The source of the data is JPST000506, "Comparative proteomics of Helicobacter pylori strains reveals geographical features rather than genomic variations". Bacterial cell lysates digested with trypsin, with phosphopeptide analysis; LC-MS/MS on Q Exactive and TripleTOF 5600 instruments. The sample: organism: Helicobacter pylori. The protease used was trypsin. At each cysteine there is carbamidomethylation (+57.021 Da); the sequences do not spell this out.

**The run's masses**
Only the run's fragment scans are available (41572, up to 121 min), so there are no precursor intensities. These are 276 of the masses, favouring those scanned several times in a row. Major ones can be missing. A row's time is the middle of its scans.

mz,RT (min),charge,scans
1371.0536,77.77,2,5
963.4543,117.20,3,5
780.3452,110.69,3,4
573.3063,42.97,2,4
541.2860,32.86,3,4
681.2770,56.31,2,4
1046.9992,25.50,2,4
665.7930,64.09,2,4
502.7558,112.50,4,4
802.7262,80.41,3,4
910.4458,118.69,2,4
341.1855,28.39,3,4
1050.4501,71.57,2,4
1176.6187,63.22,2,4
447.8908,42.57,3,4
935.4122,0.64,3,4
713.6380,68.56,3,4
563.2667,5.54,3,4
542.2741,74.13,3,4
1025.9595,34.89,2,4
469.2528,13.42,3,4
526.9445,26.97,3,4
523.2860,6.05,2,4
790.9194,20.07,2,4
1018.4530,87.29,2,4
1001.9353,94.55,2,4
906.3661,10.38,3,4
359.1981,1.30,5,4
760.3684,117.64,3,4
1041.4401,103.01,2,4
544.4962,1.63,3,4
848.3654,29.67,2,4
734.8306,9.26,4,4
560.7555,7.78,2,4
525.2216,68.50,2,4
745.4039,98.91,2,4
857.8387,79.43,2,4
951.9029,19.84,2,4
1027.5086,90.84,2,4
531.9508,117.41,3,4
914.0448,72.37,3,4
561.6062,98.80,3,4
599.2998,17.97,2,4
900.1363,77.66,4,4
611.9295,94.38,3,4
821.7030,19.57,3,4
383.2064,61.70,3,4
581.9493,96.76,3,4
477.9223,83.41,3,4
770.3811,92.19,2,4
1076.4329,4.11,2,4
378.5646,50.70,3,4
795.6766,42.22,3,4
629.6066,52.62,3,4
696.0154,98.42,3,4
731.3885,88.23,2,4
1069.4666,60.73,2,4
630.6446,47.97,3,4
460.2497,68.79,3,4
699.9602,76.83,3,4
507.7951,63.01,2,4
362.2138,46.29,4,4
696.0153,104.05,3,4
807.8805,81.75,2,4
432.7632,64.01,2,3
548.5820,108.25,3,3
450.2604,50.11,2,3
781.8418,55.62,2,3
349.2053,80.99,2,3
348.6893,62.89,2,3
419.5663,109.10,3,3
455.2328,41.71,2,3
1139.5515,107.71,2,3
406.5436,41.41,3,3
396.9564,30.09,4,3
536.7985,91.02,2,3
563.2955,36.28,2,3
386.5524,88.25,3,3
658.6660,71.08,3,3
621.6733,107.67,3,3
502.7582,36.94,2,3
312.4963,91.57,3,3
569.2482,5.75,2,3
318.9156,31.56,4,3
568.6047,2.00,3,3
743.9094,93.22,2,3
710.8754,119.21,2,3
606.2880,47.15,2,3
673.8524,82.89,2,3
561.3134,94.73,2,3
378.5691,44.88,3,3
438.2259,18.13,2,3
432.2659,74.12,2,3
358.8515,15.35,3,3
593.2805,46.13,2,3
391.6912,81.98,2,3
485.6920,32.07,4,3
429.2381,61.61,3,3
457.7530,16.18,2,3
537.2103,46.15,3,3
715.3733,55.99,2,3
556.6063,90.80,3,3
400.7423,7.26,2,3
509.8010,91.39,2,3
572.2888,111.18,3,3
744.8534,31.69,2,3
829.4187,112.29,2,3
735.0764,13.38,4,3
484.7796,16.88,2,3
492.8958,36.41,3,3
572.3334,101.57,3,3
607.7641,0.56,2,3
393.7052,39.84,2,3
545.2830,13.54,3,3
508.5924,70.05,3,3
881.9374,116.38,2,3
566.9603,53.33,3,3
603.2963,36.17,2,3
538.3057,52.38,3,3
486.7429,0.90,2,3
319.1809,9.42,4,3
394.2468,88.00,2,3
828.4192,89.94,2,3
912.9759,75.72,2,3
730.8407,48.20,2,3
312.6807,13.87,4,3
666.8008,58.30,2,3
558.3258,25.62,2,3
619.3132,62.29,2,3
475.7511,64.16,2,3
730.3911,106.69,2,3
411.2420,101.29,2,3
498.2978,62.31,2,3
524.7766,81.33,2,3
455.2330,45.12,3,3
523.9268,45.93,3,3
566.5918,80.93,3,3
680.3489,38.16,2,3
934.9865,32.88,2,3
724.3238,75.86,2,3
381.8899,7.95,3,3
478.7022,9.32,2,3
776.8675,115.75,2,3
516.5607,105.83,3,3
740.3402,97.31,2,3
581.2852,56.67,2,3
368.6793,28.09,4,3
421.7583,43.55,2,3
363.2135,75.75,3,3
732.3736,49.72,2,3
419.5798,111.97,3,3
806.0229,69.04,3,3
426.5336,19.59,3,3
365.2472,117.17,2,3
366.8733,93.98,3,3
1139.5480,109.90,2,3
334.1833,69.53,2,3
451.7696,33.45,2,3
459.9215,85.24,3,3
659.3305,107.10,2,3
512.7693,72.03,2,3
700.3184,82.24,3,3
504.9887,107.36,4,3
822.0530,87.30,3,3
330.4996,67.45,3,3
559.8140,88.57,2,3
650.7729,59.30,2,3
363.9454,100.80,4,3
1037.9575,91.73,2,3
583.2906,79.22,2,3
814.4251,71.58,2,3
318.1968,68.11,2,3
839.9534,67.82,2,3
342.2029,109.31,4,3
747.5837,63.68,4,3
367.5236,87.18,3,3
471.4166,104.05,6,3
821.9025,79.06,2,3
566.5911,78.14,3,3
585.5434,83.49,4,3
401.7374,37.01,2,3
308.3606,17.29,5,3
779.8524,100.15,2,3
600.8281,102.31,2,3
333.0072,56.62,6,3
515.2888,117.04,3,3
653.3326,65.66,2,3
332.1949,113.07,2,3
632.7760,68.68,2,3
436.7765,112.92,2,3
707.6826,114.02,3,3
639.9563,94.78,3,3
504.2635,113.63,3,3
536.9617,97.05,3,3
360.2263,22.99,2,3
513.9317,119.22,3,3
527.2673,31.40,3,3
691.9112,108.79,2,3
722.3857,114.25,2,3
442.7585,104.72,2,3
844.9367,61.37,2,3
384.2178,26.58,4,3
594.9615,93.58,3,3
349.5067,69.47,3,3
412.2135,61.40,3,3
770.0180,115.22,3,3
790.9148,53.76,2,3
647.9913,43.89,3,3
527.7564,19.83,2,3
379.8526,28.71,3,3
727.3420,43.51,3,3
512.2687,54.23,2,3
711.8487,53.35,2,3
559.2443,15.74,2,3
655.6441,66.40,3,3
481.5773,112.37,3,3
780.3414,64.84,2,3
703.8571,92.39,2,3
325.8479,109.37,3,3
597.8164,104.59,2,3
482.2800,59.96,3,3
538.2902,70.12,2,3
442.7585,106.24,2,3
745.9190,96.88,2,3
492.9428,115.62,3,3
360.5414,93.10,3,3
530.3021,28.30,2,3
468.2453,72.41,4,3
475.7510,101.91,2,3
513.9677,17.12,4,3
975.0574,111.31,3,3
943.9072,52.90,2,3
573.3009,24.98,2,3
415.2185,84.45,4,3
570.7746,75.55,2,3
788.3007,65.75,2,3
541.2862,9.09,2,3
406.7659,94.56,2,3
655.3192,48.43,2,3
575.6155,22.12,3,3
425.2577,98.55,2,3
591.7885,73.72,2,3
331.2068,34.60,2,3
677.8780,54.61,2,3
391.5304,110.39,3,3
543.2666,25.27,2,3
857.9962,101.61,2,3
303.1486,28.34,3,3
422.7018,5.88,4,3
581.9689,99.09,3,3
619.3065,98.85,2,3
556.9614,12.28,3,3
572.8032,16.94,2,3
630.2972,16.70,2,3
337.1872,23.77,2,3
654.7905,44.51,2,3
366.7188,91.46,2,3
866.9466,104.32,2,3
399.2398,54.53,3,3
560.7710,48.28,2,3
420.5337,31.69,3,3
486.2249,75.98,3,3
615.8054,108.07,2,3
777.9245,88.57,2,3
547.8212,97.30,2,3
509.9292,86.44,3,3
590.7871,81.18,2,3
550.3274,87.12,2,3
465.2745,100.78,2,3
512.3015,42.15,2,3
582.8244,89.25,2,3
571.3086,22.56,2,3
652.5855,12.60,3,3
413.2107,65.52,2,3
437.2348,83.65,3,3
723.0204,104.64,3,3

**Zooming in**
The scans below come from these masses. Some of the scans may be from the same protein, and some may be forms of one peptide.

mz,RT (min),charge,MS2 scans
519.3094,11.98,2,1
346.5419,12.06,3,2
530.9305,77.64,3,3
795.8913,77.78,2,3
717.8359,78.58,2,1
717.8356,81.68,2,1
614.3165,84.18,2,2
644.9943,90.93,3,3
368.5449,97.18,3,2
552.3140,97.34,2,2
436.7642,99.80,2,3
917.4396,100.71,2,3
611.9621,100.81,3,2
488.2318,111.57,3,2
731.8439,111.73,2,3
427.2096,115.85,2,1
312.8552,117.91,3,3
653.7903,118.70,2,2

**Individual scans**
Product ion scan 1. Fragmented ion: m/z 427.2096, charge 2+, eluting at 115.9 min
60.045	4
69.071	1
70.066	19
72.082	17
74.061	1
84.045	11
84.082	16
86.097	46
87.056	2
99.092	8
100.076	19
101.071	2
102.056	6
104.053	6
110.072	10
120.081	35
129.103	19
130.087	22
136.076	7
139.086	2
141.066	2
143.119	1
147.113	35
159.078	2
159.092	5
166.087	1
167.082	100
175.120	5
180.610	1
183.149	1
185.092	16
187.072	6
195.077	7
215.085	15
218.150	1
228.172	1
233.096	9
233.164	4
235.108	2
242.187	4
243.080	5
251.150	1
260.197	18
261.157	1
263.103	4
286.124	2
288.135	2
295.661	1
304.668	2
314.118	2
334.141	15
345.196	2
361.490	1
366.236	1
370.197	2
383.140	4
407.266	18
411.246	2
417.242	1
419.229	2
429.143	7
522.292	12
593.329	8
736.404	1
Sequence: EMADFLK [0.95]
Annotation: 147.113 y1; 260.197 y2; 407.266 y3; 522.292 y4; 593.329 y5; 129.103 y1-H2O; 130.087 y1-NH3; 242.187 y2-H2O; 243.080 b2-H2O; 314.118 b3-H2O; 429.143 b4-H2O; 102.056 a1; 233.096 a2; 334.141 internal ADF; 84.045 imm(E-H2O); 84.082 imm(K-NH3); 86.097 imm(L/I); 104.053 imm(M); 120.081 imm(F)

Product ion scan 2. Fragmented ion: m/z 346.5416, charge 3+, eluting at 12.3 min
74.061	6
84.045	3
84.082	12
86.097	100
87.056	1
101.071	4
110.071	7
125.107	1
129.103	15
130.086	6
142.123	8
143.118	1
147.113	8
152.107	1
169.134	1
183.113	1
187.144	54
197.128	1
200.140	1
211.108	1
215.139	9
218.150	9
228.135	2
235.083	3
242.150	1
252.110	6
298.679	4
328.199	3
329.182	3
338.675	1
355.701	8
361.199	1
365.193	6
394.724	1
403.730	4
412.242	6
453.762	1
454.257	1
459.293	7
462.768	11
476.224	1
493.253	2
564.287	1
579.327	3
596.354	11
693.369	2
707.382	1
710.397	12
Sequence: ITLNHLQAK [0.99]
Annotation: 147.113 y1; 74.061 y1++; 218.150 y2; 459.293 y4; 596.354 y5; 298.679 y5++; 710.397 y6; 355.701 y6++; 412.242 y7++; 462.768 y8++; 215.139 b2; 579.327 b5; 129.103 y1-H2O; 130.086 y1-NH3; 200.140 y2-H2O; 328.199 y3-H2O; 329.182 y3-NH3; 693.369 y6-NH3; 403.730 y7-NH3++; 453.762 y8-H2O++; 454.257 y8-NH3++; 197.128 b2-H2O; 187.144 a2; 228.135 internal LN; 242.150 internal LQ; 252.110 internal NH; 365.193 internal LNH; 493.253 internal NHLQ; 84.045 imm(Q-NH3); 84.082 imm(K-NH3); 86.097 imm(L/I); 87.056 imm(N); 101.071 imm(Q); 110.071 imm(H)

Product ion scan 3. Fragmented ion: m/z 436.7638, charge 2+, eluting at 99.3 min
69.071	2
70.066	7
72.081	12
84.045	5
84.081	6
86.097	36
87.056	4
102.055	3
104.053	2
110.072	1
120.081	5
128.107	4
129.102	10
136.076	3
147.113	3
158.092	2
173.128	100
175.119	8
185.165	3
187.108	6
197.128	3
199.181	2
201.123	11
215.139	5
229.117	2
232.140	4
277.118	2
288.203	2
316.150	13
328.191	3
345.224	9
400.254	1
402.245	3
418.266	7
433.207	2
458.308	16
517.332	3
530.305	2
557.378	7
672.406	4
Sequence: SIDVIIGR [0.99]
Annotation: 175.119 y1; 232.140 y2; 345.224 y3; 458.308 y4; 557.378 y5; 672.406 y6; 201.123 b2; 316.150 b3; 158.092 y1-NH3; 328.191 y6-NH3++; 173.128 a2; 229.117 internal ID; 72.081 imm(V); 86.097 imm(L/I)

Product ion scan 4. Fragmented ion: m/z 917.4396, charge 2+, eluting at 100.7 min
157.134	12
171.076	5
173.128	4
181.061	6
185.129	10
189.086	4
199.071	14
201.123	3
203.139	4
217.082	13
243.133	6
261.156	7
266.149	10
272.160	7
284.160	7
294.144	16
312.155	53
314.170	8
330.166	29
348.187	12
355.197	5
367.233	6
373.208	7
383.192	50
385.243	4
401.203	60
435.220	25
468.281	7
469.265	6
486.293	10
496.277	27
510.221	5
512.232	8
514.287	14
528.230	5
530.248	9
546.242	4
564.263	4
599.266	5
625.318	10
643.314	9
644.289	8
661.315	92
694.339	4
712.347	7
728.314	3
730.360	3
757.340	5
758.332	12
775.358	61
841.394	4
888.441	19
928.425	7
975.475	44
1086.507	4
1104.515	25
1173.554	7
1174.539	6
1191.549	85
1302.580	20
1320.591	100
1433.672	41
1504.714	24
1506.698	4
Sequence: ESIAIESESINPESSNK [0.99]
Annotation: 261.156 y2; 348.187 y3; 435.220 y4; 564.263 y5; 661.315 y6; 775.358 y7; 888.441 y8; 975.475 y9; 1104.515 y10; 1191.549 y11; 1320.591 y12; 1433.672 y13; 1504.714 y14; 217.082 b2; 330.166 b3; 401.203 b4; 514.287 b5; 730.360 b7; 1173.554 b11; 644.289 y6-NH3; 757.340 y7-H2O; 758.332 y7-NH3; 1086.507 y10-H2O; 1302.580 y12-H2O; 199.071 b2-H2O; 312.155 b3-H2O; 383.192 b4-H2O; 496.277 b5-H2O; 625.318 b6-H2O; 712.347 b7-H2O; 841.394 b8-H2O; 928.425 b9-H2O; 189.086 a2; 373.208 a4; 486.293 a5; 157.134 internal IA-CO; 173.128 internal SI-CO; 185.129 internal IA; 201.123 internal SI; 243.133 internal IE; 272.160 internal SIA; 314.170 internal AIE; 385.243 internal SIAI

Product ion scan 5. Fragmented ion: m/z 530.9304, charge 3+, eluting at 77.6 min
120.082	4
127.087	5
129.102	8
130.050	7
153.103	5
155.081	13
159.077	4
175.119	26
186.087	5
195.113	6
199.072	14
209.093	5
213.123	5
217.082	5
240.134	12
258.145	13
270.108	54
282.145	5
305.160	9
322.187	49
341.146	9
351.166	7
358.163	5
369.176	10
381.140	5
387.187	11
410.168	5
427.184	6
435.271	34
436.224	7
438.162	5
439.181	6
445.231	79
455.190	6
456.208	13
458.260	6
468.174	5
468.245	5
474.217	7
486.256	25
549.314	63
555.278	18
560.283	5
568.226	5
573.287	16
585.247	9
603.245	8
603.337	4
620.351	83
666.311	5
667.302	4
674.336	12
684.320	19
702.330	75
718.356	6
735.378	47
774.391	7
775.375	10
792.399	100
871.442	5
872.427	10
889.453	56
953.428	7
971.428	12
Sequence: KEEVSEPGDANIFR [0.99]
Annotation: 175.119 y1; 322.187 y2; 435.271 y3; 549.314 y4; 620.351 y5; 735.378 y6; 792.399 y7; 889.453 y8; 445.231 y8++; 258.145 b2; 387.187 b3; 486.256 b4; 573.287 b5; 702.330 b6; 971.428 b9; 305.160 y2-NH3; 718.356 y6-NH3; 774.391 y7-H2O; 775.375 y7-NH3; 871.442 y8-H2O; 872.427 y8-NH3; 436.224 y8-H2O++; 240.134 b2-H2O; 369.176 b3-H2O; 468.245 b4-H2O; 555.278 b5-H2O; 684.320 b6-H2O; 953.428 b9-H2O; 458.260 a4; 674.336 a6; 127.087 internal PG-CO; 155.081 internal PG; 186.087 internal AN; 199.072 internal SE-H2O; 217.082 internal SE; 270.108 internal PGD; 341.146 internal PGDA; 358.163 internal EEV; 455.190 internal PGDAN; 120.082 imm(F)

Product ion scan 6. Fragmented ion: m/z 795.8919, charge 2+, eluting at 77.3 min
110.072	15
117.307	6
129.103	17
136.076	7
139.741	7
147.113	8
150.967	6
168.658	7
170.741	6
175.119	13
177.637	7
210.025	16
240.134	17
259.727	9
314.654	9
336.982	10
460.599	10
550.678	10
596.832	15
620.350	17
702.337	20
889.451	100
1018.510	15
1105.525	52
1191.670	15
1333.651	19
The same neutral mass as scan 5, in a different charge state and at about the same time. Recurring here: that scan's b6, y1, y5 and y8.
Sequence: KEEVSEPGDANIFR [0.90]
Annotation: 175.119 y1; 620.350 y5; 889.451 y8; 1105.525 y10; 1333.651 y12; 702.337 b6; 240.134 b2-H2O

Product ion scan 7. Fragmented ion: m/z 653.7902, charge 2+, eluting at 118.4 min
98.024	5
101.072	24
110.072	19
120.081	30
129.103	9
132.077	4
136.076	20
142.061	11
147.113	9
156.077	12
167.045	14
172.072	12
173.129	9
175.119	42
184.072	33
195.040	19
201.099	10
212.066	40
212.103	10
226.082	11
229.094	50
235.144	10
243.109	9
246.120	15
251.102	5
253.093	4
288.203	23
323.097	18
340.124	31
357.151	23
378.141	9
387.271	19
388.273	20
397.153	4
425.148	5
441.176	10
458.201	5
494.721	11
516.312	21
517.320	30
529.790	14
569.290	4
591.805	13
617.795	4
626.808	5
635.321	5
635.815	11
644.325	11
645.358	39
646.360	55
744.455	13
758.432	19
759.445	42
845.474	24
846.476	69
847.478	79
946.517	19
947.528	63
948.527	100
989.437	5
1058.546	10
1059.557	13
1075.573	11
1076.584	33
Sequence: GNFPNELESYH [0.90]
Annotation: 156.077 y1; 494.721 y8++; 172.072 b2; 110.072 imm(H); 120.081 imm(F); 136.076 imm(Y)

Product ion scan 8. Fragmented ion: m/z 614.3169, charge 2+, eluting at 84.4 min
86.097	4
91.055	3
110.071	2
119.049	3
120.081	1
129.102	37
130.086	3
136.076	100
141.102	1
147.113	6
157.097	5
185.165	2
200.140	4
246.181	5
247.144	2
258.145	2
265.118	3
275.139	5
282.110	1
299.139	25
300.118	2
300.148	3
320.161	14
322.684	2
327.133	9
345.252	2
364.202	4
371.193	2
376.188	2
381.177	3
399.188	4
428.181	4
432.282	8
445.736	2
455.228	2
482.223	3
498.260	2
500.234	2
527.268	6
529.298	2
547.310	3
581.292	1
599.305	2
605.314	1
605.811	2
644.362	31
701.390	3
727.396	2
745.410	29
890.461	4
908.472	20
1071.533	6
Sequence: GVYYTPDSVVK [0.99]
Annotation: 147.113 y1; 246.181 y2; 345.252 y3; 432.282 y4; 547.310 y5; 644.362 y6; 322.684 y6++; 745.410 y7; 908.472 y8; 1071.533 y9; 157.097 b2; 320.161 b3; 130.086 y1-NH3; 529.298 y5-H2O; 727.396 y7-H2O; 364.202 y7-H2O++; 890.461 y8-H2O; 445.736 y8-H2O++; 527.268 y9-H2O++; 129.102 a2; 605.314 prec-H2O++; 265.118 internal YT; 282.110 internal PDS-H2O; 299.139 internal YY-CO; 300.118 internal PDS; 327.133 internal YY; 399.188 internal PDSV; 428.181 internal YYT; 498.260 internal PDSVV; 136.076 imm(Y); 605.811 prec-H2O++ 13C

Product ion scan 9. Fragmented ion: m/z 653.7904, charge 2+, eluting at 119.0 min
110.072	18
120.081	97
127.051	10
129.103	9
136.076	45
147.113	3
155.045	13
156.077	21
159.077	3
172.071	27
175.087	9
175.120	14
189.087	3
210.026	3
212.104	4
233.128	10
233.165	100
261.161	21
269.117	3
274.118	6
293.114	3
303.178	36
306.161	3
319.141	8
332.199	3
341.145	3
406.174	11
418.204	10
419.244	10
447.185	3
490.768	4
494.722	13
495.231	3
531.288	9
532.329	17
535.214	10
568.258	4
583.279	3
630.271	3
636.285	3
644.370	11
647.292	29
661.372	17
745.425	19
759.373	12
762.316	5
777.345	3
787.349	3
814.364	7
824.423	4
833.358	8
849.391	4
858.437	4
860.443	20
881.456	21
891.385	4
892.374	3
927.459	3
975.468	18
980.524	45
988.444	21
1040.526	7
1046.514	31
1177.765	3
The same precursor as scan 7. Shared peaks include that scan's b2, y1 and y8++.
Sequence: GNFPNELESYH [0.99]
Annotation: 156.077 y1; 406.174 y3; 535.214 y4; 777.345 y6; 891.385 y7; 494.722 y8++; 568.258 y9++; 172.071 b2; 319.141 b3; 988.444 b9; 155.045 b2-NH3; 341.145 internal PNE; 110.072 imm(H); 120.081 imm(F); 136.076 imm(Y)

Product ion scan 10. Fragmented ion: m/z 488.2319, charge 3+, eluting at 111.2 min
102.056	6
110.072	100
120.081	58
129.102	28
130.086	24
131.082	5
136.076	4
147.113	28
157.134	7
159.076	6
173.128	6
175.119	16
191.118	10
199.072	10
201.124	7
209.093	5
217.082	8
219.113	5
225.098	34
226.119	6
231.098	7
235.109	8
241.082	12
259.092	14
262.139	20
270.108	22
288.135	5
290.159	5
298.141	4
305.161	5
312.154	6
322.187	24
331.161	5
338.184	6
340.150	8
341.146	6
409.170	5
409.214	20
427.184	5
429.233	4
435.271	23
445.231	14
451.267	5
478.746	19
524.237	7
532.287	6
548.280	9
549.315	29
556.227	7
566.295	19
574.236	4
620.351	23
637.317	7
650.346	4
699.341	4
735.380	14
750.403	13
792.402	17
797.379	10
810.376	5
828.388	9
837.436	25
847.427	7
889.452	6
Compared with scan 6, this peptide measures about 128.10 Da lighter. Recurring here: that scan's y1, y5 and y8. Shifted by that mass: scan 6's b6 to 574.236 (b5 here).
Sequence: EEVSEPGDANIFR [0.99]
Annotation: 175.119 y1; 322.187 y2; 435.271 y3; 549.315 y4; 620.351 y5; 735.380 y6; 792.402 y7; 889.452 y8; 445.231 y8++; 259.092 b2; 574.236 b5; 305.161 y2-NH3; 532.287 y4-NH3; 241.082 b2-H2O; 340.150 b3-H2O; 427.184 b4-H2O; 556.227 b5-H2O; 102.056 a1; 231.098 a2; 270.108 internal PGD; 341.146 internal PGDA; 120.081 imm(F)

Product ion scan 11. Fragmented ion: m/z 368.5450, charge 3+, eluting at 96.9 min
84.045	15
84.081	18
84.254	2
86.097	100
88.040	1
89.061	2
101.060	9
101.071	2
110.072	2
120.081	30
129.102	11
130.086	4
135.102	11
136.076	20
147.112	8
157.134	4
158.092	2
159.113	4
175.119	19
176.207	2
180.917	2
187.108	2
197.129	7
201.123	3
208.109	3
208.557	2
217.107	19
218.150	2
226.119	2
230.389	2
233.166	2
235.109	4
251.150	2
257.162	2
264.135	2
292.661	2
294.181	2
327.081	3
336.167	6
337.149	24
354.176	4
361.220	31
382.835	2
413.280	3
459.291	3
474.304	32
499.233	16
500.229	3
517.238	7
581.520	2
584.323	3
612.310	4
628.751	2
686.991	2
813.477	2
Sequence: QPQYIISVR [0.99]
Annotation: 175.119 y1; 361.220 y3; 474.304 y4; 226.119 b2; 354.176 b3; 517.238 b4; 158.092 y1-NH3; 257.162 y2-NH3; 208.109 b2-H2O; 336.167 b3-H2O; 337.149 b3-NH3; 499.233 b4-H2O; 612.310 b5-H2O; 101.071 a1; 159.113 internal SV-CO; 187.108 internal SV; 201.123 internal IS; 84.045 imm(Q-NH3); 86.097 imm(L/I); 136.076 imm(Y)

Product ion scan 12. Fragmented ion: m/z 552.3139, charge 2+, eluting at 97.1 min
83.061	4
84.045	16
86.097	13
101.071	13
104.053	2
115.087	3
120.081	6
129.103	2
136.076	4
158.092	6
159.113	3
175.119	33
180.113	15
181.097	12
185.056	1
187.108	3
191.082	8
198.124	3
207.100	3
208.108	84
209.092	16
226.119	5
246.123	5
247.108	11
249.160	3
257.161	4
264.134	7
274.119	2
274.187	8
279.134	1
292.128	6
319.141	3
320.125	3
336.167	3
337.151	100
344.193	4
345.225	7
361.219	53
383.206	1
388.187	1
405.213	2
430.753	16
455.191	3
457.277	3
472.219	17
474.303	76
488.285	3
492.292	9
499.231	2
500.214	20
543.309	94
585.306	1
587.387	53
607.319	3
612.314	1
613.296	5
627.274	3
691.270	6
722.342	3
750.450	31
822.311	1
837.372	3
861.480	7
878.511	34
The same neutral mass as scan 11, at another charge and at about the same time. The peaks in common include scan 11's b2, y1, y3 and y4.
Sequence: QPQYIISVR [0.99]
Annotation: 175.119 y1; 274.187 y2; 361.219 y3; 474.303 y4; 587.387 y5; 750.450 y6; 878.511 y7; 488.285 y8++; 226.119 b2; 158.092 y1-NH3; 257.161 y2-NH3; 344.193 y3-NH3; 457.277 y4-NH3; 861.480 y7-NH3; 430.753 y7-H2O++; 208.108 b2-H2O; 209.092 b2-NH3; 336.167 b3-H2O; 337.151 b3-NH3; 499.231 b4-H2O; 500.214 b4-NH3; 612.314 b5-H2O; 613.296 b5-NH3; 101.071 a1; 198.124 a2; 543.309 prec-H2O++; 159.113 internal SV-CO; 187.108 internal SV; 264.134 internal QY-CO; 292.128 internal QY; 405.213 internal QYI; 84.045 imm(Q-NH3); 86.097 imm(L/I); 136.076 imm(Y)

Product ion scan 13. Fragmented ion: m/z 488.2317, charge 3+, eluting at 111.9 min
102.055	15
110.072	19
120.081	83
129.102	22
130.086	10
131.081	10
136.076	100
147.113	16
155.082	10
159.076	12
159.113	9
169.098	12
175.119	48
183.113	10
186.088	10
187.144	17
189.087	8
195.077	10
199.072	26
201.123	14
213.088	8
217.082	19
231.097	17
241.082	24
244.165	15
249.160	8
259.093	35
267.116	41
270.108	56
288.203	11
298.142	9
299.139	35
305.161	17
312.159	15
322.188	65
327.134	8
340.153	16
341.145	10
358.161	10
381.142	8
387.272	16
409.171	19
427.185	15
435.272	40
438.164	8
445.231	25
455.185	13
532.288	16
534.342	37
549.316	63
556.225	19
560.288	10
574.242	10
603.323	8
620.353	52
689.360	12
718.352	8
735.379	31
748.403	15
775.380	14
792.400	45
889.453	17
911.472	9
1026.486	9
The same precursor as scan 10. The peaks in common include scan 10's y2, y3, y4, y5, y6, y7, y8 and y8++.
Sequence: EEVSEPGDANIFR [0.99]
Annotation: 175.119 y1; 322.188 y2; 435.272 y3; 549.316 y4; 620.353 y5; 735.379 y6; 792.400 y7; 889.453 y8; 445.231 y8++; 259.093 b2; 358.161 b3; 574.242 b5; 305.161 y2-NH3; 532.288 y4-NH3; 603.323 y5-NH3; 718.352 y6-NH3; 775.380 y7-NH3; 241.082 b2-H2O; 340.153 b3-H2O; 427.185 b4-H2O; 556.225 b5-H2O; 102.055 a1; 231.097 a2; 155.082 internal PG; 186.088 internal AN; 189.087 internal SE-CO; 199.072 internal SE-H2O; 217.082 internal SE; 270.108 internal PGD; 341.145 internal PGDA; 120.081 imm(F)

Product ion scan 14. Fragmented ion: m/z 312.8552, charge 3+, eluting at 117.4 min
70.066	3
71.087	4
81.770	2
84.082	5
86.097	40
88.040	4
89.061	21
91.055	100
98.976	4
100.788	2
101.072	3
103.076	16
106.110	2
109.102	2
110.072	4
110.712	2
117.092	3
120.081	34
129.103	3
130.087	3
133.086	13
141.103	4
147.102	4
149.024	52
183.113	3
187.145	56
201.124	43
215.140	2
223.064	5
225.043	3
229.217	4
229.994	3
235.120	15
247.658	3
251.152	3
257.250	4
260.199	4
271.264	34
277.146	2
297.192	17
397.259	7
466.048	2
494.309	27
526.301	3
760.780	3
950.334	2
Sequence: SIPLEHLK [0.65]; else something unlisted [0.35]
Annotation: 260.199 y2; 397.259 y3; 526.301 y4; 201.124 b2; 129.103 y1-H2O; 130.087 y1-NH3; 183.113 b2-H2O; 70.066 imm(P); 84.082 imm(K-NH3); 86.097 imm(L/I); 110.072 imm(H)

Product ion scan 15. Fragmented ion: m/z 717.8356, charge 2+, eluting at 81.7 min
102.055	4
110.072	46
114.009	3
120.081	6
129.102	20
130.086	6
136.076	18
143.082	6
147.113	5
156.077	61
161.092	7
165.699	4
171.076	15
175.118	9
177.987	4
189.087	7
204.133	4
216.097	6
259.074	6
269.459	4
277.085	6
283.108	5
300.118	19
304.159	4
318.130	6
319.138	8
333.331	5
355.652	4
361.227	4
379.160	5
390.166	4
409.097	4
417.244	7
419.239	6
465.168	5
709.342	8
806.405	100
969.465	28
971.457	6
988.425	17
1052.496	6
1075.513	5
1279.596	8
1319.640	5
Sequence: KGNFPNELESYH [0.90]
Annotation: 156.077 y1; 319.138 y2; 988.425 y8; 1279.596 b11; 102.055 imm(E); 110.072 imm(H); 120.081 imm(F); 136.076 imm(Y)

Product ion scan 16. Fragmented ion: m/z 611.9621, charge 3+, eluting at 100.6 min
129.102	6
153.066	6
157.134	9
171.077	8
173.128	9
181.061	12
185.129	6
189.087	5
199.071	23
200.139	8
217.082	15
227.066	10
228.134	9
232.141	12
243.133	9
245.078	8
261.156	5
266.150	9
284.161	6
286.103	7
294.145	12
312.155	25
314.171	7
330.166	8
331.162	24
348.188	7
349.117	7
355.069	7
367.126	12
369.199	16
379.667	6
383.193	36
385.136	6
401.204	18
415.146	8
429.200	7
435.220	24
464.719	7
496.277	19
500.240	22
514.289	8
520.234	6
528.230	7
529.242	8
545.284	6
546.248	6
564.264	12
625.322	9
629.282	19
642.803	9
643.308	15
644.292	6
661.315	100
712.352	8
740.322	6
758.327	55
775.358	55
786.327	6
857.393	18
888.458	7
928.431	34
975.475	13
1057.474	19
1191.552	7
Same neutral mass as scan 4, in a different charge state and at about the same time. The peaks in common include scan 4's y2, y3, y4, y5, y6, y7, y9 and y11.
Sequence: ESIAIESESINPESSNK [0.99]
Annotation: 261.156 y2; 348.188 y3; 435.220 y4; 564.264 y5; 661.315 y6; 331.162 y6++; 775.358 y7; 975.475 y9; 1191.552 y11; 217.082 b2; 330.166 b3; 401.204 b4; 514.289 b5; 129.102 y1-H2O; 546.248 y5-H2O; 643.308 y6-H2O; 644.292 y6-NH3; 758.327 y7-NH3; 379.667 y7-NH3++; 199.071 b2-H2O; 312.155 b3-H2O; 383.193 b4-H2O; 496.277 b5-H2O; 625.322 b6-H2O; 712.352 b7-H2O; 928.431 b9-H2O; 189.087 a2; 157.134 internal IA-CO; 185.129 internal IA; 200.139 internal IN-CO; 228.134 internal IN; 243.133 internal IE; 314.171 internal AIE
Likely also present: EDASM(ox)NLEAVEEMHGR (3+, m/z 611.93): 232.141 y2; 245.078 b2; 369.199 y3; 500.240 y4; 629.282 y5; 857.393 y7; 1057.474 y9

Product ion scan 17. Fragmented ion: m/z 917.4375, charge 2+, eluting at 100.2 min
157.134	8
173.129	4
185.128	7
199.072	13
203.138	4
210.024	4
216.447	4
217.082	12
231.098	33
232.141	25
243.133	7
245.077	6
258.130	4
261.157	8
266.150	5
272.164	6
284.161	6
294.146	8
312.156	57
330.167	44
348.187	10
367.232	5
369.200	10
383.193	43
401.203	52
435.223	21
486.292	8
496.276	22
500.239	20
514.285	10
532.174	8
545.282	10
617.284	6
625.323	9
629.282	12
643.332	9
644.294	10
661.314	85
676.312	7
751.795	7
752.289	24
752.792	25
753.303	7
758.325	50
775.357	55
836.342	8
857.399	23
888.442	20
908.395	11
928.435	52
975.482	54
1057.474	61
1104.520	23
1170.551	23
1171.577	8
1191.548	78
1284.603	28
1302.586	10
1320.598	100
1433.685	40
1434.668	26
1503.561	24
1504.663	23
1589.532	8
The same neutral mass as scan 16, at another charge and at about the same time. Shared peaks include that scan's b5, y2, y3, y4, y6, y7, y9 and y11.
Sequence: ESIAIESESINPESSNK [0.99]
Annotation: 261.157 y2; 348.187 y3; 435.223 y4; 661.314 y6; 775.357 y7; 888.442 y8; 975.482 y9; 1104.520 y10; 1191.548 y11; 1320.598 y12; 1433.685 y13; 217.082 b2; 330.167 b3; 401.203 b4; 514.285 b5; 643.332 b6; 644.294 y6-NH3; 758.325 y7-NH3; 1302.586 y12-H2O; 199.072 b2-H2O; 312.156 b3-H2O; 383.193 b4-H2O; 496.276 b5-H2O; 625.323 b6-H2O; 928.435 b9-H2O; 486.292 a5; 157.134 internal IA-CO; 185.128 internal IA; 243.133 internal IE
Likely also present: EDASM(ox)NLEAVEEMHGR (2+, m/z 917.39): 232.141 y2; 245.077 b2; 369.200 y3; 500.239 y4; 629.282 y5; 857.399 y7; 1057.474 y9; 1284.603 y11

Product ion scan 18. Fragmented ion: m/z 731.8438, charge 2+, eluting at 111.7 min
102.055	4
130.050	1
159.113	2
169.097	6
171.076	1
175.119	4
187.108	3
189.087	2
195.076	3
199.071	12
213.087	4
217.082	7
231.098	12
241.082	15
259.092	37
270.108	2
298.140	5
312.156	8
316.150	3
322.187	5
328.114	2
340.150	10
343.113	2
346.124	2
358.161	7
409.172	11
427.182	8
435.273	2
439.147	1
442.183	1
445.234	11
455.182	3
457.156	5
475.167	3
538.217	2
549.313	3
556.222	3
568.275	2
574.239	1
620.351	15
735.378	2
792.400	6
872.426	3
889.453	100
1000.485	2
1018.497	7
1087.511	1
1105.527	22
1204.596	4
Same neutral mass as scan 13, in a different charge state and at about the same time. Recurring here: that scan's y2, y3, y4, y5, y6, y7, y8 and y8++.
Sequence: EEVSEPGDANIFR [0.99]
Annotation: 175.119 y1; 322.187 y2; 435.273 y3; 549.313 y4; 620.351 y5; 735.378 y6; 792.400 y7; 889.453 y8; 445.234 y8++; 1018.497 y9; 1105.527 y10; 1204.596 y11; 259.092 b2; 358.161 b3; 574.239 b5; 872.426 y8-NH3; 1000.485 y9-H2O; 1087.511 y10-H2O; 241.082 b2-H2O; 340.150 b3-H2O; 427.182 b4-H2O; 556.222 b5-H2O; 102.055 a1; 231.098 a2; 159.113 internal VS-CO; 169.097 internal VS-H2O; 187.108 internal VS; 189.087 internal SE-CO; 199.071 internal SE-H2O; 217.082 internal SE; 270.108 internal PGD; 298.140 internal EVS-H2O; 316.150 internal EVS; 568.275 internal PGDANI

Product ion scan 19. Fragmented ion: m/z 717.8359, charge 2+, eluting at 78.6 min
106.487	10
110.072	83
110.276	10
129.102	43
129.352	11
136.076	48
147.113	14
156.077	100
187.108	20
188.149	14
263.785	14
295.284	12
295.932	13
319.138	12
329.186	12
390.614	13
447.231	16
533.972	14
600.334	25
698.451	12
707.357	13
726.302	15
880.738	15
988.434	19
Same precursor as scan 15, but 3 min earlier. The peaks in common include scan 15's y1, y2 and y8.
Sequence: KGNFPNELESYH [0.90]
Annotation: 156.077 y1; 319.138 y2; 988.434 y8; 447.231 b4; 110.072 imm(H); 136.076 imm(Y)

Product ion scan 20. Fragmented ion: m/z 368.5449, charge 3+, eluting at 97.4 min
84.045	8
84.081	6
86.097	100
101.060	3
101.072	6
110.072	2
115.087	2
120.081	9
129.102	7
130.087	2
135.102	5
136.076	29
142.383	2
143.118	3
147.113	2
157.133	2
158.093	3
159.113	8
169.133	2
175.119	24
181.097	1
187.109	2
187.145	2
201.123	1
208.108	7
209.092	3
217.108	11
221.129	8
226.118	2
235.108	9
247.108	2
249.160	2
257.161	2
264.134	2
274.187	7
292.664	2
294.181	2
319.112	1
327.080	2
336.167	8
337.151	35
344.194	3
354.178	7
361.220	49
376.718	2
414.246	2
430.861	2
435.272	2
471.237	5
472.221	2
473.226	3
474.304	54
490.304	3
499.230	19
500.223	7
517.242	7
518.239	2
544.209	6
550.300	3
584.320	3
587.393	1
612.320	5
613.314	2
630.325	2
The same precursor as scan 11. The peaks in common include scan 11's b2, b3, b4, y1, y3 and y4.
Sequence: QPQYIISVR [0.99]
Annotation: 175.119 y1; 274.187 y2; 361.220 y3; 474.304 y4; 587.393 y5; 226.118 b2; 354.178 b3; 517.242 b4; 630.325 b5; 158.093 y1-NH3; 257.161 y2-NH3; 344.194 y3-NH3; 208.108 b2-H2O; 209.092 b2-NH3; 336.167 b3-H2O; 337.151 b3-NH3; 499.230 b4-H2O; 612.320 b5-H2O; 101.072 a1; 159.113 internal SV-CO; 187.109 internal SV; 201.123 internal IS; 84.045 imm(Q-NH3); 86.097 imm(L/I); 136.076 imm(Y)

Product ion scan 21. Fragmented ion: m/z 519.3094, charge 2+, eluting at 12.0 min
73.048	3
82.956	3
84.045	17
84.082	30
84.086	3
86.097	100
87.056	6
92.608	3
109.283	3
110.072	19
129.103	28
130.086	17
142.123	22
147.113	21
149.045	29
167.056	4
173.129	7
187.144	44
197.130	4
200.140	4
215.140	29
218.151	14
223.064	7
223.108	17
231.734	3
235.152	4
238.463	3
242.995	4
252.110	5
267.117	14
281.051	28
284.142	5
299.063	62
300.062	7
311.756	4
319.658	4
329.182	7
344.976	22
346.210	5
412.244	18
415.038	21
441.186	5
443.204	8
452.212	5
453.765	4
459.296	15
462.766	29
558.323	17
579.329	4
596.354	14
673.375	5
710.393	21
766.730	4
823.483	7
The same neutral mass as scan 2, at another charge and at about the same time. Recurring here: that scan's b5, y1, y2, y4, y5, y6, y7++ and y8++.
Sequence: ITLNHLQAK [0.99]
Annotation: 147.113 y1; 218.151 y2; 346.210 y3; 459.296 y4; 596.354 y5; 710.393 y6; 823.483 y7; 412.244 y7++; 462.766 y8++; 215.140 b2; 579.329 b5; 129.103 y1-H2O; 130.086 y1-NH3; 200.140 y2-H2O; 329.182 y3-NH3; 453.765 y8-H2O++; 197.130 b2-H2O; 187.144 a2; 252.110 internal NH; 84.045 imm(Q-NH3); 84.082 imm(K-NH3); 86.097 imm(L/I); 87.056 imm(N); 110.072 imm(H)

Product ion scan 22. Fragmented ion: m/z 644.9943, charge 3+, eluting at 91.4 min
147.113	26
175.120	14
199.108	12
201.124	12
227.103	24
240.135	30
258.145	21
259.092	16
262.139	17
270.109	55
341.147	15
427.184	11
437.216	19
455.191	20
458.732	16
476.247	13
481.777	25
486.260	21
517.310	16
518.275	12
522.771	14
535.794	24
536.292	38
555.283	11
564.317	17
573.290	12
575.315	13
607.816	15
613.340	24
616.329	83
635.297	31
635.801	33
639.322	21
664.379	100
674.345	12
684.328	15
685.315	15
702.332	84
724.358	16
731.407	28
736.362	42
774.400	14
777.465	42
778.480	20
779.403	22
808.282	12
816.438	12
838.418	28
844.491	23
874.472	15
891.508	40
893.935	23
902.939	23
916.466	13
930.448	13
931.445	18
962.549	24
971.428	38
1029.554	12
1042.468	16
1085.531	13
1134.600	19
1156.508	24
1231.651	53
Against scan 5, the neutral mass is about 342.19 Da heavier. The peaks in common include that scan's b2, b4, b5, b6 and b9. Moved by the same mass: that scan's y1 to 517.310 (y4 here), y2 to 664.379 (y5 here), y3 to 777.465 (y6 here), y4 to 891.508 (y7 here), y5 to 962.549 (y8 here).
Sequence: KEEVSEPGDANIFRVDK [0.99]
Annotation: 147.113 y1; 262.139 y2; 517.310 y4; 664.379 y5; 777.465 y6; 891.508 y7; 962.549 y8; 481.777 y8++; 1134.600 y10; 1231.651 y11; 616.329 y11++; 724.358 y13++; 838.418 y15++; 902.939 y16++; 258.145 b2; 486.260 b4; 573.290 b5; 702.332 b6; 971.428 b9; 1042.468 b10; 1156.508 b11; 635.297 b12++; 893.935 b16++; 874.472 y7-NH3; 607.816 y11-NH3++; 240.135 b2-H2O; 555.283 b5-H2O; 684.328 b6-H2O; 685.315 b6-NH3; 639.322 prec-NH3+++; 199.108 internal EP-CO; 227.103 internal EP; 259.092 internal EE; 270.109 internal PGD; 341.147 internal PGDA; 455.191 internal PGDAN; 518.275 internal FRVD; 635.801 b12++ 13C

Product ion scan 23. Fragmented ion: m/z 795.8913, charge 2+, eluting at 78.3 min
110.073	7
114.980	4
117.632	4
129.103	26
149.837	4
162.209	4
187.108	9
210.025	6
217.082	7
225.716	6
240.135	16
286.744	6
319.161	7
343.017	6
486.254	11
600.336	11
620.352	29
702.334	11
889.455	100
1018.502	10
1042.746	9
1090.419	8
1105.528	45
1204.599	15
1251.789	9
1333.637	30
Same precursor as scan 6. The peaks in common include scan 6's b6, y5, y8, y10 and y12.
Sequence: KEEVSEPGDANIFR [0.90]
Annotation: 620.352 y5; 889.455 y8; 1018.502 y9; 1105.528 y10; 1204.599 y11; 1333.637 y12; 486.254 b4; 702.334 b6; 240.135 b2-H2O; 187.108 internal VS; 217.082 internal SE

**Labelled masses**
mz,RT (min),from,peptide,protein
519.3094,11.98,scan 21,ITLNHLQAK,panB
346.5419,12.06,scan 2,ITLNHLQAK,panB
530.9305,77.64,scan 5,KEEVSEPGDANIFR,arsR
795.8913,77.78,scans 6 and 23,KEEVSEPGDANIFR,arsR
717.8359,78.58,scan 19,KGNFPNELESYH,panB
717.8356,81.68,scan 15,KGNFPNELESYH,panB
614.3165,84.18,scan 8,GVYYTPDSVVK,site-specific DNA-methyltransferase (adenine-specific) (A0A496J5T8)
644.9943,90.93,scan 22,KEEVSEPGDANIFRVDK,arsR
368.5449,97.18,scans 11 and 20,QPQYIISVR,arsR
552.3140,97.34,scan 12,QPQYIISVR,arsR
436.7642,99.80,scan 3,SIDVIIGR,arsR
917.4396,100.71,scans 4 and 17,ESIAIESESINPESSNK,arsR
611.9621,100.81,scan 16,ESIAIESESINPESSNK,arsR
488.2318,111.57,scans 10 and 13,EEVSEPGDANIFR,arsR
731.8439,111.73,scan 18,EEVSEPGDANIFR,arsR
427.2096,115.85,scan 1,EMADFLK,site-specific DNA-methyltransferase (adenine-specific) (A0A496J5T8)
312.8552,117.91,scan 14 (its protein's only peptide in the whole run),SIPLEHLK (uncertain),"Glycosyltransferase 9 family protein (A0AAX0RIE2), if the peptide is right (rests on one peptide)"
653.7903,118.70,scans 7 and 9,GNFPNELESYH,panB

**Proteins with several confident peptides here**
- Scans 1 and 8: 2 peptides of site-specific DNA-methyltransferase (adenine-specific) (DD776_07450, A0A496J5T8). These scans cover residues 253-259 and 317-327 of its 1200 residues.
- Scans 2, 7, 9, 15, 19 and 21: 3 peptides of 3-methyl-2-oxobutanoate hydroxymethyltransferase (panB, O25698). These scans cover residues 11-19 and 259-270 of its 270 residues.
- Scans 3, 4, 5, 6, 10, 11, 12, 13, 16, 17, 18, 20, 22 and 23: 6 peptides of Transcriptional regulatory protein ArsR (arsR, O24973). These scans cover residues 122-138, 174-198 and 209-217 of its 225 residues.